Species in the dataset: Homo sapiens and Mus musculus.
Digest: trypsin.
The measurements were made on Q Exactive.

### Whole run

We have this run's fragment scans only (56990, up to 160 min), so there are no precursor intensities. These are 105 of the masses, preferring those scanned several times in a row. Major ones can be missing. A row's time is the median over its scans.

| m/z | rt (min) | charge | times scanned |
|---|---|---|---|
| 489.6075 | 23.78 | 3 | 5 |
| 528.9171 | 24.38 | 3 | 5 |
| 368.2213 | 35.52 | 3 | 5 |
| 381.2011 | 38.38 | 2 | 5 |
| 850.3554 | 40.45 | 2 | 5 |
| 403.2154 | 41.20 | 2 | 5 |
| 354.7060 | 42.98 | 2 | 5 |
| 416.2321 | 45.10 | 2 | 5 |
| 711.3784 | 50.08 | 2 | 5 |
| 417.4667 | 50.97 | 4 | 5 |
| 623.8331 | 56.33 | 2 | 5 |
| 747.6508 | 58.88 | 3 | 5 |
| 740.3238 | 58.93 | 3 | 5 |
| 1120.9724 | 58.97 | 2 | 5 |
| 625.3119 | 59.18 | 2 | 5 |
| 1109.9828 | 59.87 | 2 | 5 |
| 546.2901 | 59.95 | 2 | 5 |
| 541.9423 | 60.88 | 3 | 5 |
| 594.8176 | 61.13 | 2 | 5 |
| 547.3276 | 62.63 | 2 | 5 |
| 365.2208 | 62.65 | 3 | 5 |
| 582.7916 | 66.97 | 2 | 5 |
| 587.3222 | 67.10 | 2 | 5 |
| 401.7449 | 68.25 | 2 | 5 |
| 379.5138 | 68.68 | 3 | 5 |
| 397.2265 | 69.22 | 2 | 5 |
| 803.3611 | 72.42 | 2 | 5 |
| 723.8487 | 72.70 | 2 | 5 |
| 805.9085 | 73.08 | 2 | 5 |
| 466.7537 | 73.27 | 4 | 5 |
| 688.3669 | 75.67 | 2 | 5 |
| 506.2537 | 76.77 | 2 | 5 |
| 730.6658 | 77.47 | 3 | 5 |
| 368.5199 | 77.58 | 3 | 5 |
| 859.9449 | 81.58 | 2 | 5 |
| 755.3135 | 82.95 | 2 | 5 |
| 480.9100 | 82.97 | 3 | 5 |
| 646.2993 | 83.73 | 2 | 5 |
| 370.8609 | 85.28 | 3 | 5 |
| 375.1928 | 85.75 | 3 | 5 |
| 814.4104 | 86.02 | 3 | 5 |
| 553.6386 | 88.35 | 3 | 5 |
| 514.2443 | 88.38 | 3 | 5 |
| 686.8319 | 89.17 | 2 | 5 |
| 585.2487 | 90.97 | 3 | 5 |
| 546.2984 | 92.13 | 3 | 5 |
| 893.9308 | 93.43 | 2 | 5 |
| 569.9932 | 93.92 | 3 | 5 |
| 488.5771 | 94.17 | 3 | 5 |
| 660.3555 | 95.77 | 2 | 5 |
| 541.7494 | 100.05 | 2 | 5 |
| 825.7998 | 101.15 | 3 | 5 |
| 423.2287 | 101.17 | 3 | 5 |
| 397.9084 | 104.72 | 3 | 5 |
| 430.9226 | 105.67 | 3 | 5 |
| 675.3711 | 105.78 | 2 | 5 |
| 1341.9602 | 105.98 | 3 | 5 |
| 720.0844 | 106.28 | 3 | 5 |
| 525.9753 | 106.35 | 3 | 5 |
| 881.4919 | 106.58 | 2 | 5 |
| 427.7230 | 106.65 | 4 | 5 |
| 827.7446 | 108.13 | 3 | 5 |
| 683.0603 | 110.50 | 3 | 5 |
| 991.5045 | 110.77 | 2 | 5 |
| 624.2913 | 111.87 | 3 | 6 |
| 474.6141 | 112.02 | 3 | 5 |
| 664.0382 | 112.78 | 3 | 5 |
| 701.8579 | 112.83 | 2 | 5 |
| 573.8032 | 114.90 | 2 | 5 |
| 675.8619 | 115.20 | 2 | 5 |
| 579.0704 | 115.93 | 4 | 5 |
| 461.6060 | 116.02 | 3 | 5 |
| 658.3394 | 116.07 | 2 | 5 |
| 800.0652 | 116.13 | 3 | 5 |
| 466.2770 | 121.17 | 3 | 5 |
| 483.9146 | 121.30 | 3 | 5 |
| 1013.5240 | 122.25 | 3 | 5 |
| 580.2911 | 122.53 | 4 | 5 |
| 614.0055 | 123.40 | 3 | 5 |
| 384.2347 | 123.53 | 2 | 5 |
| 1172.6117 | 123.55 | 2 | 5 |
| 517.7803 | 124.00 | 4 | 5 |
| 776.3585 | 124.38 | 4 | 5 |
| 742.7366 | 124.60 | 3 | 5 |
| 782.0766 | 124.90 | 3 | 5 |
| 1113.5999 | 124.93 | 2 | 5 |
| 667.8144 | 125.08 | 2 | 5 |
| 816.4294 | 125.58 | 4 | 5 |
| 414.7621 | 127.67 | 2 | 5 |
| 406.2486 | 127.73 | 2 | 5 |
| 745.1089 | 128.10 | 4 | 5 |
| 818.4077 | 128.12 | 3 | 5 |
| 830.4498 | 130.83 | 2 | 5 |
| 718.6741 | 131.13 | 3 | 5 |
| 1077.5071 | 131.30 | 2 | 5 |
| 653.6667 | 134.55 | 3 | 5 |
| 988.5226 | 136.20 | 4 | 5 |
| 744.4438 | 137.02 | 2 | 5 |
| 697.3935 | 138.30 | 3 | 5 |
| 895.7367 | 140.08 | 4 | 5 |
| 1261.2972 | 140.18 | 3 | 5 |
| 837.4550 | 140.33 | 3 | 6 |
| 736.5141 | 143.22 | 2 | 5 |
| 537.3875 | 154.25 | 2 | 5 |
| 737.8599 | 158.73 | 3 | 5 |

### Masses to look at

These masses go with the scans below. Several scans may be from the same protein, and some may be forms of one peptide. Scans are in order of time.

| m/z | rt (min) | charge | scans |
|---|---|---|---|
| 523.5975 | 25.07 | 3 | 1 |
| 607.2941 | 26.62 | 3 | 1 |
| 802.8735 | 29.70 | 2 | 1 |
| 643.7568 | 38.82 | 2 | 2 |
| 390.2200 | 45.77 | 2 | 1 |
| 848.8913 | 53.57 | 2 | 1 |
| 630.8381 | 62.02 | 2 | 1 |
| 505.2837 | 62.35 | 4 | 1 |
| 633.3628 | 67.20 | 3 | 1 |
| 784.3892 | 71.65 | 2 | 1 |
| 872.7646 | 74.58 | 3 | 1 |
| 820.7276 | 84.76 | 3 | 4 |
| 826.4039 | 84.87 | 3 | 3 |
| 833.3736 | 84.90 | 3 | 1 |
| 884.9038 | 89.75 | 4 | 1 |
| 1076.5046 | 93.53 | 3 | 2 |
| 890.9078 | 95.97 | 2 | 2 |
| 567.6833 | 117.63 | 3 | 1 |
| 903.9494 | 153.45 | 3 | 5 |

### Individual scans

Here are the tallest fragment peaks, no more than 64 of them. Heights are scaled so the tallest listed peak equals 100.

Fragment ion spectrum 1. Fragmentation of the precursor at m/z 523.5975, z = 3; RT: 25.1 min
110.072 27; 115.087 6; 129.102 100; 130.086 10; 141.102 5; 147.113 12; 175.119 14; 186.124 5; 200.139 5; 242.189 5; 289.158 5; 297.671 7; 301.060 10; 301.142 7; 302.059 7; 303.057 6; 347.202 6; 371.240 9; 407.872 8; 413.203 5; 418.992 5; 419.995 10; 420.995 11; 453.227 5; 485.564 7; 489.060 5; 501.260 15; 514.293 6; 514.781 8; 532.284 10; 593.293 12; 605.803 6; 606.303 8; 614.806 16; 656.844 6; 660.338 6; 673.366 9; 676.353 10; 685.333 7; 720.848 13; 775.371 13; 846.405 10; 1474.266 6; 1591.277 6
Annotated peaks: 175.119: y1+; 347.202: y3+; 532.284: y5+; 660.338: y6+; 775.371: y7+; 846.405: y8+; 685.333: y13++; 720.848: y14++; 200.139: b2+; 297.671: b6++; 289.158: b6-NH3++; 110.072: imm. H
Interpretation: KASGLHEADQNAATR
Match probability: 0.99

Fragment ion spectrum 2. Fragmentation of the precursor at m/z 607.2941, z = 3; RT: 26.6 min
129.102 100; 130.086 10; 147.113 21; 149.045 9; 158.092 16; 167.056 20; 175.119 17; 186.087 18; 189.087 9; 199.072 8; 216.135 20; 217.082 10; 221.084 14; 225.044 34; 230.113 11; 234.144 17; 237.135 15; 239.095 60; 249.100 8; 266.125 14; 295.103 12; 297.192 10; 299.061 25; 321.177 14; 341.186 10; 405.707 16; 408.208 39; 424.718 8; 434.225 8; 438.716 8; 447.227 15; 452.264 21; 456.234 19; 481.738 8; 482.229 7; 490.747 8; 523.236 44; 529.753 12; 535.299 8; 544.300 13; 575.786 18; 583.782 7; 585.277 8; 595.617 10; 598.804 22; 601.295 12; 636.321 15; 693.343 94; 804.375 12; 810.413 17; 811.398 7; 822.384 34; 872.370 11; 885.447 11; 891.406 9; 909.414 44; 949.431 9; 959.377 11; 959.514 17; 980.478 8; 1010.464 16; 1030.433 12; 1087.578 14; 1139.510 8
Annotated peaks: 147.113: y1+; 234.144: y2+; 321.177: y3+; 408.208: y4+; 523.236: y5+; 636.321: y6+; 693.343: y7+; 822.384: y8+; 909.414: y9+; 1010.464: y10+; 1139.510: y11+; 216.135: b2+; 452.264: b4+; 341.186: b6++; 810.413: b7+; 405.707: b7++; 456.234: b8++; 129.102: y1-H2O+; 130.086: y1-NH3+; 804.375: y8-H2O+; 891.406: y9-H2O+; 297.192: b3-H2O+; 535.299: b5-H2O+; 447.227: b8-H2O++; 980.478: b9-H2O+; 490.747: b9-H2O++; 583.782: b11-H2O++; 601.295: p-H2O+++; 189.087: internal-TS; 199.072: internal-SE-H2O; 217.082: internal-SE; 230.113: internal-TQ; 237.135: internal-VH
Interpretation: SKVHTQETSEGLDSSSK
Match probability: 0.99

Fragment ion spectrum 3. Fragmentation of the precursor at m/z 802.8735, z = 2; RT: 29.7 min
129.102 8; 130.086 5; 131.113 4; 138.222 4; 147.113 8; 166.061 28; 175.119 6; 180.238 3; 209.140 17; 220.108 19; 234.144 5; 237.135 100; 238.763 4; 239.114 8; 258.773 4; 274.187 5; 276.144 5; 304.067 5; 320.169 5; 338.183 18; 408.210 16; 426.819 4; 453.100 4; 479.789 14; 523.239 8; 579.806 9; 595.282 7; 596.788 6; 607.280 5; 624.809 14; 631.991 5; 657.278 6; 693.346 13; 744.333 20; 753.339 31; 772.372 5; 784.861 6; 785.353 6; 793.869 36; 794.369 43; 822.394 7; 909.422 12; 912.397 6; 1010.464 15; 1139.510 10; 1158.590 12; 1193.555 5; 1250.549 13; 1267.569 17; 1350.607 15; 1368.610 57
Against scan 2, the neutral mass is about 215.13 Da lighter. The peaks in common include that scan's y2+, y4+, y5+, y7+, y8+, y9+, y10+ and y11+. Moved by the same mass: that scan's b4+ to 237.135 (b2+ here), b7+ to 595.282 (b5+ here).
Annotated peaks: 147.113: y1+; 234.144: y2+; 408.210: y4+; 523.239: y5+; 693.346: y7+; 822.394: y8+; 909.422: y9+; 1010.464: y10+; 1139.510: y11+; 1267.569: y12+; 1368.610: y13+; 753.339: y14++; 237.135: b2+; 338.183: b3+; 595.282: b5+; 912.397: b8+; 129.102: y1-H2O+; 130.086: y1-NH3+; 1250.549: y12-NH3+; 1350.607: y13-H2O+; 744.333: y14-H2O++; 320.169: b3-H2O+; 209.140: a2+; 793.869: p-H2O++; 794.369: p-NH3++; 239.114: internal-HT
Interpretation: VHTQETSEGLDSSSK
Match probability: 0.99

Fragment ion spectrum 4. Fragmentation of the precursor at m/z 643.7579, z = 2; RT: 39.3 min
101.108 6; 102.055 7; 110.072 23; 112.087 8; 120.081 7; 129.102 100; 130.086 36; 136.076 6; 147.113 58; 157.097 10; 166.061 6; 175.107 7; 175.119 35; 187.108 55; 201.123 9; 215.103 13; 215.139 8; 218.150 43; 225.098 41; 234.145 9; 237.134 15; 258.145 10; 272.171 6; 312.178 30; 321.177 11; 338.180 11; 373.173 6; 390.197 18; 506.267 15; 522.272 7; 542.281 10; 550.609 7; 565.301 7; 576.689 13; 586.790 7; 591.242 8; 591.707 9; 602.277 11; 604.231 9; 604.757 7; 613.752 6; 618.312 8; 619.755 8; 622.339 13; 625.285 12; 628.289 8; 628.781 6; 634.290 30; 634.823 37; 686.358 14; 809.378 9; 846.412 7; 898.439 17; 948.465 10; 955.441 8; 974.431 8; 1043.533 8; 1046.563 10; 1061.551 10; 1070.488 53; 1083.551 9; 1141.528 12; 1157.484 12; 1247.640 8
Annotated peaks: no assignments
Interpretation: unidentified
A peptide near this m/z would explain some peaks: FEGRPVPDGDAK/2 at m/z 644.32, with 147.113: y1+; 218.150: y2+; 390.197: y4+; 602.277: y6+; 686.358: b6+; 898.439: b8+; 1070.488: b10+; 1141.528: b11+

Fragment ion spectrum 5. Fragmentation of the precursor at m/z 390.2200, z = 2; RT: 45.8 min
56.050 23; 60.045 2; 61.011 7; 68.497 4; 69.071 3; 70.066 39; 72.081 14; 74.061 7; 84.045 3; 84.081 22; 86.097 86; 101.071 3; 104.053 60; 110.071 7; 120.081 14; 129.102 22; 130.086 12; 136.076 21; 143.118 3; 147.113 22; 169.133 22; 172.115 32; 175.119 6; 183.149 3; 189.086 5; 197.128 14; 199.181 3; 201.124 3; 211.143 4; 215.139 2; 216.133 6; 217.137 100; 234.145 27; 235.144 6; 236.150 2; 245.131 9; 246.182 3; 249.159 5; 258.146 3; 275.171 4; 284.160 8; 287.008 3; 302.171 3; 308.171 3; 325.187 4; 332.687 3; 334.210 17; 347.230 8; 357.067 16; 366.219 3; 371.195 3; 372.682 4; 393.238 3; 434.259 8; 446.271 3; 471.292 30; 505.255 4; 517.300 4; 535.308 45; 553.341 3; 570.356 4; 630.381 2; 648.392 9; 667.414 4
Annotated peaks: 147.113: y1+; 234.145: y2+; 347.230: y3+; 434.259: y4+; 535.308: y5+; 648.392: y6+; 245.131: b2+; 129.102: y1-H2O+; 130.086: y1-NH3+; 216.133: y2-H2O+; 517.300: y5-H2O+; 630.381: y6-H2O+; 217.137: a2+; 189.086: internal-TS; 197.128: internal-IT-H2O; 201.124: internal-SL; 215.139: internal-IT; 284.160: internal-ITS-H2O; 302.171: internal-ITS; 60.045: imm. S; 74.061: imm. T; 84.081: imm. K-NH3; 86.097: imm. L/I; 104.053: imm. M
Interpretation: MITSLSK
Match probability: 0.98

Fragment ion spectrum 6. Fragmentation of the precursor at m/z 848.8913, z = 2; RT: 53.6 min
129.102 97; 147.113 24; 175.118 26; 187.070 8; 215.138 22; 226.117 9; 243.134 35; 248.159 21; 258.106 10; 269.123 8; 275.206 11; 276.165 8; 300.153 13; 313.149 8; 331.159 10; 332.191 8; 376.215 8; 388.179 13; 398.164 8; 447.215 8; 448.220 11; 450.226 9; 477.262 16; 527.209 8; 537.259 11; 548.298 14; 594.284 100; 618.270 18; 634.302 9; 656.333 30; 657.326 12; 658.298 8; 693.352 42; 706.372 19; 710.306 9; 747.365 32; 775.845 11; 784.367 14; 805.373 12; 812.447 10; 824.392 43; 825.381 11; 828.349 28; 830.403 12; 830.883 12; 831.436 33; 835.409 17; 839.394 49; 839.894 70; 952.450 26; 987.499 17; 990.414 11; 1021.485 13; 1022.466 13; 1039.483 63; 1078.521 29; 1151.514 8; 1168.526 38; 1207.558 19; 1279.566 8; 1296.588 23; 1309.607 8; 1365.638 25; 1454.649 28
Annotated peaks: 175.118: y1+; 276.165: y2+; 450.226: y4+; 537.259: y5+; 594.284: y6+; 693.352: y7+; 824.392: y8+; 952.450: y9+; 1039.483: y10+; 1168.526: y11+; 1296.588: y12+; 1454.649: y14+; 243.134: b2+; 300.153: b3+; 658.298: b6+; 1021.485: y10-H2O+; 1022.466: y10-NH3+; 1279.566: y12-NH3+; 215.138: a2+; 839.894: p-H2O++; 187.070: internal-EG; 258.106: internal-QE
Interpretation: IEGTQESQMVGSSSTR
Match probability: 0.99
Likely co-fragmented peptide: SDKGTEGWESAATQTK/2 at m/z 848.39, with 147.113: y1+; 248.159: y2+; 331.159: b3+; 376.215: y3+; 388.179: b4+; 477.262: y4+; 618.270: b6+; 706.372: y7+; 835.409: y8+; 990.414: b9+; 1078.521: y10+; 1207.558: y11+

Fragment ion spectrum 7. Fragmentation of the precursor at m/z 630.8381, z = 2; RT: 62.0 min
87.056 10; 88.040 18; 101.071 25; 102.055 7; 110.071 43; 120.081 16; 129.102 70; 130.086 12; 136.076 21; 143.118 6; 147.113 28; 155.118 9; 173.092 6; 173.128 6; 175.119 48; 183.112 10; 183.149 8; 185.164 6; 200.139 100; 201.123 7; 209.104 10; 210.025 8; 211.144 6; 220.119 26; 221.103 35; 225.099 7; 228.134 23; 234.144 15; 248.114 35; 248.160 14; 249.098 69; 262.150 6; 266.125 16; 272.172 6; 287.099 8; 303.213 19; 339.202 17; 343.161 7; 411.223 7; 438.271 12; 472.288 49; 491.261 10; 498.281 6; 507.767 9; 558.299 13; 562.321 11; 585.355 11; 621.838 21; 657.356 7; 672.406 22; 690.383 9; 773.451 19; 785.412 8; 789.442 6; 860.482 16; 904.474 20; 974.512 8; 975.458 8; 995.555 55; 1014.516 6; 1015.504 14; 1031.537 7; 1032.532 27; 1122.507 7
Annotated peaks: 147.113: y1+; 248.160: y2+; 411.223: y3+; 657.356: y5+; 785.412: y6+; 995.555: y8+; 498.281: y8++; 266.125: b2+; 129.102: y1-H2O+; 130.086: y1-NH3+; 248.114: b2-H2O+; 249.098: b2-NH3+; 101.071: a1+; 621.838: p-H2O++; 339.202: internal-PIQ; 438.271: internal-PIQV; 110.071: imm. H; 120.081: imm. F; 136.076: imm. Y
Interpretation: QHPIQVFYTK
Match probability: 0.99

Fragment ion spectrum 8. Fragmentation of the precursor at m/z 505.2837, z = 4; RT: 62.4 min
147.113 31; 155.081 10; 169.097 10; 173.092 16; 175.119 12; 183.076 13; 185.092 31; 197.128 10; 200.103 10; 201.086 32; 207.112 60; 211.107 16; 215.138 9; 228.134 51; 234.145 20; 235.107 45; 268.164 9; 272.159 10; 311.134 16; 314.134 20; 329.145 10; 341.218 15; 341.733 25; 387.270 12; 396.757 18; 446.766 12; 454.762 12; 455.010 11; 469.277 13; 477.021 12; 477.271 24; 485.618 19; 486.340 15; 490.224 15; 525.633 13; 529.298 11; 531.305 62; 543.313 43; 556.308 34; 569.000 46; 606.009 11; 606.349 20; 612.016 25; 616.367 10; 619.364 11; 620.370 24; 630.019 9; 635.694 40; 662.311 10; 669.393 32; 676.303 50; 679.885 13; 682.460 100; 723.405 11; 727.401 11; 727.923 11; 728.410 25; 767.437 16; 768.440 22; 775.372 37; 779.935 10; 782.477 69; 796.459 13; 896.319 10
Annotated peaks: no assignments
Interpretation: no reliable match

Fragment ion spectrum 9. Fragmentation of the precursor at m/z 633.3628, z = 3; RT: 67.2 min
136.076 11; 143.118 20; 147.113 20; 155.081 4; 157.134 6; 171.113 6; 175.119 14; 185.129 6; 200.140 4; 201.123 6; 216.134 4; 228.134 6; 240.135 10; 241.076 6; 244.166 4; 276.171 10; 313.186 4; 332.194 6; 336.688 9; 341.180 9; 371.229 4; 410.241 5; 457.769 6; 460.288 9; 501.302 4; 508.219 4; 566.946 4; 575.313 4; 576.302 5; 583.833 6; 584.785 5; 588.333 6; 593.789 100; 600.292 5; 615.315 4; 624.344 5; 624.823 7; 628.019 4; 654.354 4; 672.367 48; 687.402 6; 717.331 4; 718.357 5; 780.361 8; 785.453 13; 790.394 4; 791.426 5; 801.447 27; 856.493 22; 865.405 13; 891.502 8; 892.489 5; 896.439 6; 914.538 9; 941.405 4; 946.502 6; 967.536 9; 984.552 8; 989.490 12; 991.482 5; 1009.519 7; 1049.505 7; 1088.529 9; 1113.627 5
Annotated peaks: 147.113: y1+; 332.194: y3+; 460.288: y4+; 575.313: y5+; 672.367: y6+; 336.688: y6++; 785.453: y7+; 856.493: y8+; 984.552: y9+; 216.134: b2+; 501.302: b5+; 588.333: b6+; 687.402: b7+; 801.447: b8+; 914.538: b9+; 457.769: b9++; 1113.627: b11+; 654.354: y6-H2O+; 313.186: internal-IQA; 341.180: internal-PDK; 371.229: internal-LASV; 410.241: internal-QALP
Interpretation: KSTLASVNIQALPDKGQK
Match probability: 0.99

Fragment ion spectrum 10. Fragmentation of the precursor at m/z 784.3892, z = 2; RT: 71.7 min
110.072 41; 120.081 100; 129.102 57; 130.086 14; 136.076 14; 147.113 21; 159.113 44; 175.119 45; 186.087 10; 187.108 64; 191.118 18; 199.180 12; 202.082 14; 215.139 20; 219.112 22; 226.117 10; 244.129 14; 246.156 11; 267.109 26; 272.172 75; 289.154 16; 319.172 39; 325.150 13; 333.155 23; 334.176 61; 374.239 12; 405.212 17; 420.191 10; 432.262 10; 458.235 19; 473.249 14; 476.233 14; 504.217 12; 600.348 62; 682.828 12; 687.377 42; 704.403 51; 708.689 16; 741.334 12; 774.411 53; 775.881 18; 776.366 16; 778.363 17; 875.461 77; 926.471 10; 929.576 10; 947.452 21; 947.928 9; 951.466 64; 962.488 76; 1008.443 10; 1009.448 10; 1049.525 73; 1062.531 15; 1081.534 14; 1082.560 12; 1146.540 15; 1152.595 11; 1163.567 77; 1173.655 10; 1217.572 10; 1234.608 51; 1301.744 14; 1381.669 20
Annotated peaks: 175.119: y1+; 319.172: y3+; 432.262: y4+; 600.348: y6+; 687.377: y7+; 774.411: y8+; 875.461: y9+; 962.488: y10+; 1049.525: y11+; 1163.567: y12+; 1234.608: y13+; 1381.669: y14+; 187.108: b2+; 334.176: b3+; 405.212: b4+; 1146.540: y12-NH3+; 1217.572: y13-NH3+; 682.828: y14-NH3++; 776.366: b8-H2O+; 159.113: a2+; 775.881: p-NH3++; 186.087: internal-AN; 191.118: internal-FA-CO; 202.082: internal-NS; 219.112: internal-FA; 333.155: internal-FAN; 420.191: internal-FANS; 120.081: imm. F
Interpretation: SVFANSSTSSPALGSR
Match probability: 0.99

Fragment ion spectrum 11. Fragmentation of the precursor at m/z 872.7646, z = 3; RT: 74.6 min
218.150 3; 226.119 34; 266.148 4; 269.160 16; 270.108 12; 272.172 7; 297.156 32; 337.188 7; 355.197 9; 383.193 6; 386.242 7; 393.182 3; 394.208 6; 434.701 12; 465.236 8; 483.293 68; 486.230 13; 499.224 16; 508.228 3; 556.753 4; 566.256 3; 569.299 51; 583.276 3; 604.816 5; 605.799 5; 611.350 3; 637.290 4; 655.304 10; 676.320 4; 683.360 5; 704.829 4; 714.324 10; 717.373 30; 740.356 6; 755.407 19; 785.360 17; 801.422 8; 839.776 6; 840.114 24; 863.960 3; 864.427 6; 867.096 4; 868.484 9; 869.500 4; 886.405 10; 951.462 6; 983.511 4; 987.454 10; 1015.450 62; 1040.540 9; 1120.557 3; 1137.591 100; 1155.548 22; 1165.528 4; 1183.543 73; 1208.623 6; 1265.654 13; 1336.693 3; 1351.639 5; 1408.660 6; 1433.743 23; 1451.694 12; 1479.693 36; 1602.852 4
Annotated peaks: 218.150: y2+; 386.242: y4+; 483.293: y5+; 611.350: y6+; 755.407: y8+; 868.484: y9+; 983.511: y10+; 1040.540: y11+; 1137.591: y12+; 569.299: y12++; 1208.623: y13+; 604.816: y13++; 1265.654: y14+; 1336.693: y15+; 1433.743: y16+; 717.373: y16++; 801.422: y18++; 486.230: b4+; 583.276: b5+; 714.324: b6+; 785.360: b7+; 393.182: b7++; 886.405: b8+; 1015.450: b9+; 508.228: b9++; 556.753: b10++; 1183.543: b11+; 1351.639: b13+; 676.320: b13++; 1408.660: b14+; 704.829: b14++; 1479.693: b15+; 740.356: b15++; 1120.557: y12-NH3+; 566.256: b5-NH3+; 434.701: b8-H2O++; 499.224: b9-H2O++; 1165.528: b11-H2O+; 1155.548: b24-H2O++; 987.454: a9+; 1451.694: a15+; 867.096: p-NH3+++; 226.119: internal-QP; 266.148: internal-PAP; 270.108: internal-PGD; 297.156: internal-APAG; 337.188: internal-PAPA; 383.193: internal-PGDL; 394.208: internal-QPPA
Interpretation: RAEEPMATEPAPAGAPGDLGSQPPAAK
Match probability: 0.99

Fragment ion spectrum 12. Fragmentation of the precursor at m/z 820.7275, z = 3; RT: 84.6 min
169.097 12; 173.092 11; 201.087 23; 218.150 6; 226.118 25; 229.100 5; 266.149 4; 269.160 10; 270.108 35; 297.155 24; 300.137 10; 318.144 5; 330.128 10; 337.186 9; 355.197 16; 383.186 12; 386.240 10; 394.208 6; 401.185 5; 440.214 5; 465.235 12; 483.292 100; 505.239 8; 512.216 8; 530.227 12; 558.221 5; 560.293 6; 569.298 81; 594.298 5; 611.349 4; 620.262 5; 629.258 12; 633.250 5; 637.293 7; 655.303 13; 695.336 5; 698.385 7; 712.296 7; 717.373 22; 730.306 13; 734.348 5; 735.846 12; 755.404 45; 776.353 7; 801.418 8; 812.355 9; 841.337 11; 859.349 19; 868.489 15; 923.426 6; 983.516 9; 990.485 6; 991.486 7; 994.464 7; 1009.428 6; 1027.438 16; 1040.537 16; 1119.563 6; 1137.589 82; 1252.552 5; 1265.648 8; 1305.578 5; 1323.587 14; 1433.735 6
Compared with scan 11, the neutral mass is about 156.11 Da lighter. The peaks in common include that scan's y10+, y11+, y12+, y12++, y14+, y16+, y16++ and y18++. Shifted by that mass: scan 11's b4+ to 330.128 (b3+ here), b6+ to 558.221 (b5+ here), b7+ to 629.258 (b6+ here), b8+ to 730.306 (b7+ here), b9+ to 859.349 (b8+ here).
Annotated peaks: 218.150: y2+; 386.240: y4+; 483.292: y5+; 611.349: y6+; 698.385: y7+; 755.404: y8+; 868.489: y9+; 983.516: y10+; 1040.537: y11+; 1137.589: y12+; 569.298: y12++; 1265.648: y14+; 1433.735: y16+; 717.373: y16++; 801.418: y18++; 201.087: b2+; 330.128: b3+; 558.221: b5+; 629.258: b6+; 730.306: b7+; 859.349: b8+; 1027.438: b10+; 1252.552: b13+; 1323.587: b14+; 560.293: y12-H2O++; 712.296: b7-H2O+; 841.337: b8-H2O+; 1009.428: b10-H2O+; 1305.578: b14-H2O+; 173.092: a2+; 530.227: a5+; 169.097: internal-PA; 226.118: internal-QP; 229.100: internal-PM; 266.149: internal-PAP; 270.108: internal-PGD; 297.155: internal-APAG; 300.137: internal-PMA; 337.186: internal-PAPA; 394.208: internal-QPPA; 401.185: internal-PMAT; 440.214: internal-PGDLG
Interpretation: AEEPMATEPAPAGAPGDLGSQPPAAK
Match probability: 0.99

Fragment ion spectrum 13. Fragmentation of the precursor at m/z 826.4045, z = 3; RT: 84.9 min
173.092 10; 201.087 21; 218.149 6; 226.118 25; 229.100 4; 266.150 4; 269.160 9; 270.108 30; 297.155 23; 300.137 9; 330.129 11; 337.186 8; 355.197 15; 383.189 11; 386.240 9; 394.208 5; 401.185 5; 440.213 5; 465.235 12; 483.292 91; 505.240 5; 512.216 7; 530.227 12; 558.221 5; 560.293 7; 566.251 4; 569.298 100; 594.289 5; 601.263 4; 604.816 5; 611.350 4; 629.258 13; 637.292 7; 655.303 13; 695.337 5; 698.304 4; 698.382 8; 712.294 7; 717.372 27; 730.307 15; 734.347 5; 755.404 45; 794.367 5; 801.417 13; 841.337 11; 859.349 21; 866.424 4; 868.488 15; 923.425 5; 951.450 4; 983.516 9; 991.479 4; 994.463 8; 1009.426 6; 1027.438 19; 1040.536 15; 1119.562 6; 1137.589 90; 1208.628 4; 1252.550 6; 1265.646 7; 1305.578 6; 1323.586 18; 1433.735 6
Annotated peaks: 218.149: y2+; 386.240: y4+; 483.292: y5+; 611.350: y6+; 698.382: y7+; 755.404: y8+; 868.488: y9+; 983.516: y10+; 1040.536: y11+; 1137.589: y12+; 569.298: y12++; 1208.628: y13+; 604.816: y13++; 1265.646: y14+; 1433.735: y16+; 717.372: y16++; 201.087: b2+; 330.129: b3+; 558.221: b5+; 629.258: b6+; 730.307: b7+; 859.349: b8+; 560.293: y12-H2O++; 712.294: b7-H2O+; 841.337: b8-H2O+; 173.092: a2+; 530.227: a5+; 601.263: a6+; 226.118: internal-QP; 229.100: internal-PM; 266.150: internal-PPA; 270.108: internal-PGD; 297.155: internal-APAG; 300.137: internal-PMA; 337.186: internal-PPAA; 394.208: internal-QPPA; 401.185: internal-PMAT; 440.213: internal-PGDLG
Interpretation: AEEPMATEP[+15.9949]APAGAPGDLGSQPPAAK as its M+1 isotope
Match probability: 0.65
Runners-up: AEEPMATEPAP[+15.9949]AGAPGDLGSQPPAAK as its M+1 isotope - 0.25

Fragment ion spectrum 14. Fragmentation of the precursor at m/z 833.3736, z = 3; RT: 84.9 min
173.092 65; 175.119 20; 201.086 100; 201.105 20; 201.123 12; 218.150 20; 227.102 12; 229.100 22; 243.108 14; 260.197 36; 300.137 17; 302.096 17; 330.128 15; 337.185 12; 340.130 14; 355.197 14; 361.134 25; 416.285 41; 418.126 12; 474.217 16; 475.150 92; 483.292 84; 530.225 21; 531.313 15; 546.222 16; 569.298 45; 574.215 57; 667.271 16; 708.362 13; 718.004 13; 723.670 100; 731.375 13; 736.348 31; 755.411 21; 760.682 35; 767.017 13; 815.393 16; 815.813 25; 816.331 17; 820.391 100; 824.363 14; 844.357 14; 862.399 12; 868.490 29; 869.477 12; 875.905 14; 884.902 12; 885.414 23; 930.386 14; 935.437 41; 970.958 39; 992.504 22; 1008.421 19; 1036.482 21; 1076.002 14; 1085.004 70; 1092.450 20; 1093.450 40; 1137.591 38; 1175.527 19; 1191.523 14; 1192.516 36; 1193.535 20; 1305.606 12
Annotated peaks: no assignments
Interpretation: unknown

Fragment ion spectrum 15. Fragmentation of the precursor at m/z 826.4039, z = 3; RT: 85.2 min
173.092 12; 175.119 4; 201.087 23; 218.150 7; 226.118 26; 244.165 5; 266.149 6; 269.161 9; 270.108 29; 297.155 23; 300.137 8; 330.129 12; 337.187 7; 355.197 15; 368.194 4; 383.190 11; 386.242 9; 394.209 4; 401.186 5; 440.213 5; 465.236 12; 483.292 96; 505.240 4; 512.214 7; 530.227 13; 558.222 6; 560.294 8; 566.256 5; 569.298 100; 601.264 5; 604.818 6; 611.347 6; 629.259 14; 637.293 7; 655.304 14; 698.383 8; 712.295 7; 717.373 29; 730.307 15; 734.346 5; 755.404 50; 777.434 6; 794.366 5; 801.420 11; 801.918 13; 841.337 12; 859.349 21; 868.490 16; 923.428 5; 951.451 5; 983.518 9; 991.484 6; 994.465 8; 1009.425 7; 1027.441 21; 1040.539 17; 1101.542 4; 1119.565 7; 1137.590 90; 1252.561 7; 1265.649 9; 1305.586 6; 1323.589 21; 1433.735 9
Annotated peaks: 218.150: y2+; 386.242: y4+; 483.292: y5+; 611.347: y6+; 698.383: y7+; 755.404: y8+; 868.490: y9+; 983.518: y10+; 1040.539: y11+; 1137.590: y12+; 569.298: y12++; 604.818: y13++; 1265.649: y14+; 1433.735: y16+; 717.373: y16++; 201.087: b2+; 330.129: b3+; 558.222: b5+; 629.259: b6+; 730.307: b7+; 859.349: b8+; 560.294: y12-H2O++; 712.295: b7-H2O+; 841.337: b8-H2O+; 173.092: a2+; 530.227: a5+; 601.264: a6+; 226.118: internal-QP; 266.149: internal-PPA; 270.108: internal-PGD; 297.155: internal-APAG; 300.137: internal-PMA; 337.187: internal-PPAA; 383.190: internal-PGDL; 394.209: internal-QPPA; 401.186: internal-PMAT; 440.213: internal-PGDLG
Interpretation: AEEPMATEP[+15.9949]APAGAPGDLGSQPPAAK as its M+1 isotope
Match probability: 0.65
Runners-up: AEEPMATEPAP[+15.9949]AGAPGDLGSQPPAAK as its M+1 isotope - 0.25

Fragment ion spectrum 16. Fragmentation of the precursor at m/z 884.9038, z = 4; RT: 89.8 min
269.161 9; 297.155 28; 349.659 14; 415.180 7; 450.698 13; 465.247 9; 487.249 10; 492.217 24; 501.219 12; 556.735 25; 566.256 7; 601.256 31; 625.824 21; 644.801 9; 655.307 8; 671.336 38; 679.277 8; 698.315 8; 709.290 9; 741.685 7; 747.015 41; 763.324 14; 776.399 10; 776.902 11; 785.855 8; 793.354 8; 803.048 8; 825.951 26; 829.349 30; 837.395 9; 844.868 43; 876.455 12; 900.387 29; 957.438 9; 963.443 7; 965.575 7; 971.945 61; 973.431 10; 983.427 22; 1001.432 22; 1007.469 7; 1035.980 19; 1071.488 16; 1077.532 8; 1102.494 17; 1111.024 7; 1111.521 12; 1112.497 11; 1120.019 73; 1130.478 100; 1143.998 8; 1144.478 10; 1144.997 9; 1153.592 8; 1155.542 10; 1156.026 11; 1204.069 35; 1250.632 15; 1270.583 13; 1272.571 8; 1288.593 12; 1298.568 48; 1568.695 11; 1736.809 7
Annotated peaks: no assignments
Interpretation: unknown

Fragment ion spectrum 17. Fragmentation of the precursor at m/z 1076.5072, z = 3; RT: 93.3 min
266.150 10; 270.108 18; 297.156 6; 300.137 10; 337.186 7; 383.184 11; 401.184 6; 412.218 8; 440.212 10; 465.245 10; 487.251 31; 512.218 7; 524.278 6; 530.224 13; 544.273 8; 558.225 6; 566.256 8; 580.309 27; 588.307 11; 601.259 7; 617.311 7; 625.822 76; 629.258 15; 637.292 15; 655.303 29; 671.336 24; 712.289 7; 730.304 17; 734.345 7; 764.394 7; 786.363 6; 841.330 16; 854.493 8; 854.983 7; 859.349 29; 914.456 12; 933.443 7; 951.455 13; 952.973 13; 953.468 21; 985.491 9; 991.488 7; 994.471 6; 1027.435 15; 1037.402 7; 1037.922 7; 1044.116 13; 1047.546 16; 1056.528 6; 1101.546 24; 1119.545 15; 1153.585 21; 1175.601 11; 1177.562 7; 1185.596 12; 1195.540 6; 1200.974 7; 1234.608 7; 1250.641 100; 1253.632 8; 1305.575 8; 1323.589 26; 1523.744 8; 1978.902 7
Relative to scan 12, the neutral mass is about 767.34 Da heavier. Shared peaks include scan 12's b5+, b6+, b7+, b8+, b10+ and b14+. Moved by the same mass, divided by the ion's charge: that scan's y2+ to 985.491 (y10+ here), y4+ to 1153.585 (y12+ here), y5+ to 1250.641 (y13+ here), y12++ to 952.973 (y20++ here).
Annotated peaks: 487.251: y5+; 671.336: y7+; 786.363: y8+; 914.456: y9+; 985.491: y10+; 1056.528: y11+; 1153.585: y12+; 1250.641: y13+; 625.822: y13++; 952.973: y20++; 558.225: b5+; 629.258: b6+; 730.304: b7+; 859.349: b8+; 1027.435: b10+; 1195.540: b12+; 1323.589: b14+; 617.311: y13-NH3++; 712.289: b7-H2O+; 841.330: b8-H2O+; 1305.575: b14-H2O+; 530.224: a5+; 266.150: internal-PAP; 270.108: internal-PGD; 297.156: internal-APAG; 300.137: internal-PMA; 337.186: internal-PAPA; 401.184: internal-PMAT; 412.218: internal-AKDP; 440.212: internal-PGDLG; 465.245: internal-PAPAGA; 580.309: internal-PPAAKD; 953.468: y20++ iso1
Interpretation: AEEPMATEPAPAGAPGDLGSQPPAAKDPSPSVQG
Match probability: 0.90

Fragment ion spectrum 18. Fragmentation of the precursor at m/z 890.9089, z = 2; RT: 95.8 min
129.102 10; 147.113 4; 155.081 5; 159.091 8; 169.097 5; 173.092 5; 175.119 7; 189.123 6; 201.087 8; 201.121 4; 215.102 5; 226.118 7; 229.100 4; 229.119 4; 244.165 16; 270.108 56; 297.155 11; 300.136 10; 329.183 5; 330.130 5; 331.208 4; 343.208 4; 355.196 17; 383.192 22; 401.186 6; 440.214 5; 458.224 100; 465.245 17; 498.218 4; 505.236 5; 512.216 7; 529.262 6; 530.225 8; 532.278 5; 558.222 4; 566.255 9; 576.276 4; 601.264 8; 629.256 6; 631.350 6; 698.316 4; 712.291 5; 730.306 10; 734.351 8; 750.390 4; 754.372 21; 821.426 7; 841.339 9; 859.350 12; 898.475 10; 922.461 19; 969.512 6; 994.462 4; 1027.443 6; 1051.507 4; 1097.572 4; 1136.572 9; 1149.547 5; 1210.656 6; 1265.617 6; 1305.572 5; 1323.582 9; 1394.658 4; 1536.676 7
Compared with scan 12, the neutral mass is about 679.36 Da lighter. Shared peaks include that scan's b2+, b3+, b5+, b6+, b7+, b8+, b10+ and b14+. Moved by the same mass: scan 12's y12+ to 458.224 (y5+ here), y16+ to 754.372 (y9+ here).
Annotated peaks: 189.123: y2+; 458.224: y5+; 529.262: y6+; 754.372: y9+; 922.461: y11+; 1051.507: y12+; 201.087: b2+; 330.130: b3+; 558.222: b5+; 629.256: b6+; 730.306: b7+; 859.350: b8+; 1027.443: b10+; 1323.582: b14+; 440.214: y5-H2O+; 712.291: b7-H2O+; 841.339: b8-H2O+; 1305.572: b14-H2O+; 173.092: a2+; 530.225: a5+; 601.264: a6+; 226.118: internal-PAG; 270.108: internal-PGD; 297.155: internal-APAG; 300.136: internal-PMA; 383.192: internal-PGDL; 401.186: internal-PMAT; 465.245: internal-PAPAGA
Interpretation: AEEPMATEPAPAGAPGDLG
Match probability: 0.99

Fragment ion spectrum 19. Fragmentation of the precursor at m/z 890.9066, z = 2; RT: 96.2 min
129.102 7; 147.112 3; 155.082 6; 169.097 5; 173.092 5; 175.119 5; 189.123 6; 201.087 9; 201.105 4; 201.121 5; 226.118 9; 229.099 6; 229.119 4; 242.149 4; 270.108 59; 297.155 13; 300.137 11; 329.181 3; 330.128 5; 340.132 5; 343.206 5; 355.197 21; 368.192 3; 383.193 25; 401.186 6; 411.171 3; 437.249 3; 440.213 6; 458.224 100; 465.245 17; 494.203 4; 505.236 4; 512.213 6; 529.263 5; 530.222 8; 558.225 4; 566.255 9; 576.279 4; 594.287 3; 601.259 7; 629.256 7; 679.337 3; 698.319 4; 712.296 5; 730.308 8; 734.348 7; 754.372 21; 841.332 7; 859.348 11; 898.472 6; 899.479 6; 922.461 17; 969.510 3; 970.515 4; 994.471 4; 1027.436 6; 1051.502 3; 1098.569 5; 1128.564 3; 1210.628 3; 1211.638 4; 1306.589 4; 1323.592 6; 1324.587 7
The same precursor as scan 18 and at about the same time. Recurring here: scan 18's b10+, b14+, y2+, y5+, y6+, y9+, y11+ and y12+.
Annotated peaks: 189.123: y2+; 458.224: y5+; 529.263: y6+; 754.372: y9+; 922.461: y11+; 1051.502: y12+; 201.087: b2+; 330.128: b3+; 558.225: b5+; 629.256: b6+; 730.308: b7+; 859.348: b8+; 1027.436: b10+; 1323.592: b14+; 440.213: y5-H2O+; 712.296: b7-H2O+; 841.332: b8-H2O+; 173.092: a2+; 155.082: internal-PG; 169.097: internal-PA; 201.105: internal-PM-CO; 226.118: internal-PAG; 229.099: internal-PM; 229.119: internal-DL; 270.108: internal-PGD; 297.155: internal-APAG; 300.137: internal-PMA; 383.193: internal-PGDL; 401.186: internal-PMAT; 465.245: internal-PAPAGA; 1324.587: b14+ iso1
Interpretation: AEEPMATEPAPAGAPGDLG
Match probability: 0.99

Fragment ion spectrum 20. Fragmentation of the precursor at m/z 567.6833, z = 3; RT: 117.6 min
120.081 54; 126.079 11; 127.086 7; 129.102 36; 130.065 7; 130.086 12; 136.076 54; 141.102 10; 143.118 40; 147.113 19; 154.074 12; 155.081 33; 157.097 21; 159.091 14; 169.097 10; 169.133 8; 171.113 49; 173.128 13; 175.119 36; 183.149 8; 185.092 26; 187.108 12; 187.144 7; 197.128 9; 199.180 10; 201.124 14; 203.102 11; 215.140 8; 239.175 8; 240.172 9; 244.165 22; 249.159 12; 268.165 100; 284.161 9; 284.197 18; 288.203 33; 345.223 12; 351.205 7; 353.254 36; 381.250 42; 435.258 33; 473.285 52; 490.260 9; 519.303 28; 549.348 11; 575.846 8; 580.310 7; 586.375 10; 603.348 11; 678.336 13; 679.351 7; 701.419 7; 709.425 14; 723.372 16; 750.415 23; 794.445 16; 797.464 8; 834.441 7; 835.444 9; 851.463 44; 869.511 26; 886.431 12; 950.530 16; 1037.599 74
Annotated peaks: 147.113: y1+; 244.165: y2+; 701.419: y6+; 869.511: y8+; 435.258: y8++; 1037.599: y10+; 519.303: y10++; 575.846: y11++; 709.425: y14++; 473.285: y14+++; 171.113: b2+; 284.197: b3+; 381.250: b4+; 129.102: y1-H2O+; 130.086: y1-NH3+; 143.118: a2+; 353.254: a4+; 268.165: internal-LPG; 580.310: internal-PAPADK
Interpretation: GLLPGLLPAPADKLTPK
Match probability: 0.99
Likely co-fragmented peptide: SPVTFLSDLR/2 at m/z 567.81, with 175.119: y1+; 185.092: b2+; 284.161: b3+; 288.203: y2+; 490.260: y4+; 603.348: y5+; 750.415: y6+; 851.463: y7+; 950.530: y8+

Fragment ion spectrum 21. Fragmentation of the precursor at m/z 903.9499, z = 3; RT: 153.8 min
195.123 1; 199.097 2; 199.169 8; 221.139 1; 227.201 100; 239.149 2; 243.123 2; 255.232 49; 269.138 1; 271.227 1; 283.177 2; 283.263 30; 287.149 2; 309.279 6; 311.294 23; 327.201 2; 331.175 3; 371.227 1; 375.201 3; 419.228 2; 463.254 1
Annotated peaks: no assignments
Interpretation: none found

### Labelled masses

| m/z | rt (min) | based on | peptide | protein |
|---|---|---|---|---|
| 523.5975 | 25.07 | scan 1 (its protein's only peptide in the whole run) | KASGLHEADQNAATR | PDP2 (rests on one peptide) |
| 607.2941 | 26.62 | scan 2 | SKVHTQETSEGLDSSSK | GSTCD |
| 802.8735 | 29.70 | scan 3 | VHTQETSEGLDSSSK | GSTCD |
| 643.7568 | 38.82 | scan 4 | unassigned | - |
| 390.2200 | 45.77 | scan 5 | MITSLSK | MCM2 |
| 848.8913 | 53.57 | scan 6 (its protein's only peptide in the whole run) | IEGTQESQMVGSSSTR | PEAK1 (rests on one peptide) |
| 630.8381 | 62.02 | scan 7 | QHPIQVFYTK | DHX33 |
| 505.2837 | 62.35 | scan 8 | unassigned | - |
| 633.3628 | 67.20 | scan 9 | KSTLASVNIQALPDKGQK | TTF2 |
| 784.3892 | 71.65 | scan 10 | SVFANSSTSSPALGSR | PAAT |
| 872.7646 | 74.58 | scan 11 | RAEEPMATEPAPAGAPGDLGSQPPAAK | CLUH |
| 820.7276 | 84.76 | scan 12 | AEEPMATEPAPAGAPGDLGSQPPAAK | CLUH |
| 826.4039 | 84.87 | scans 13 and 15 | AEEPMATEP[+15.9949]APAGAPGDLGSQPPAAK as its M+1 isotope (site uncertain) | CLUH |
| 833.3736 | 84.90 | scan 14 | unassigned | - |
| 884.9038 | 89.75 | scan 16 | unassigned | - |
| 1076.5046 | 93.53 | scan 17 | AEEPMATEPAPAGAPGDLGSQPPAAKDPSPSVQG | CLUH |
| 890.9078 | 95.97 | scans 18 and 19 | AEEPMATEPAPAGAPGDLG | CLUH |
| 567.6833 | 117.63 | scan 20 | GLLPGLLPAPADKLTPK | EDC4 |
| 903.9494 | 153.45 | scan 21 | unassigned | - |

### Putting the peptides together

- Scans 2 and 3: 2 peptides of Glutathione S-transferase C-terminal domain-containing protein (GSTCD, Q8NEC7). These scans cover residues 219-235 of its 633 residues.
- Scans 11, 12, 13, 15, 17, 18 and 19: 4 peptides of Clustered mitochondria protein homolog (CLUH, O75153). These scans cover residues 1275-1309 of its 1309 residues.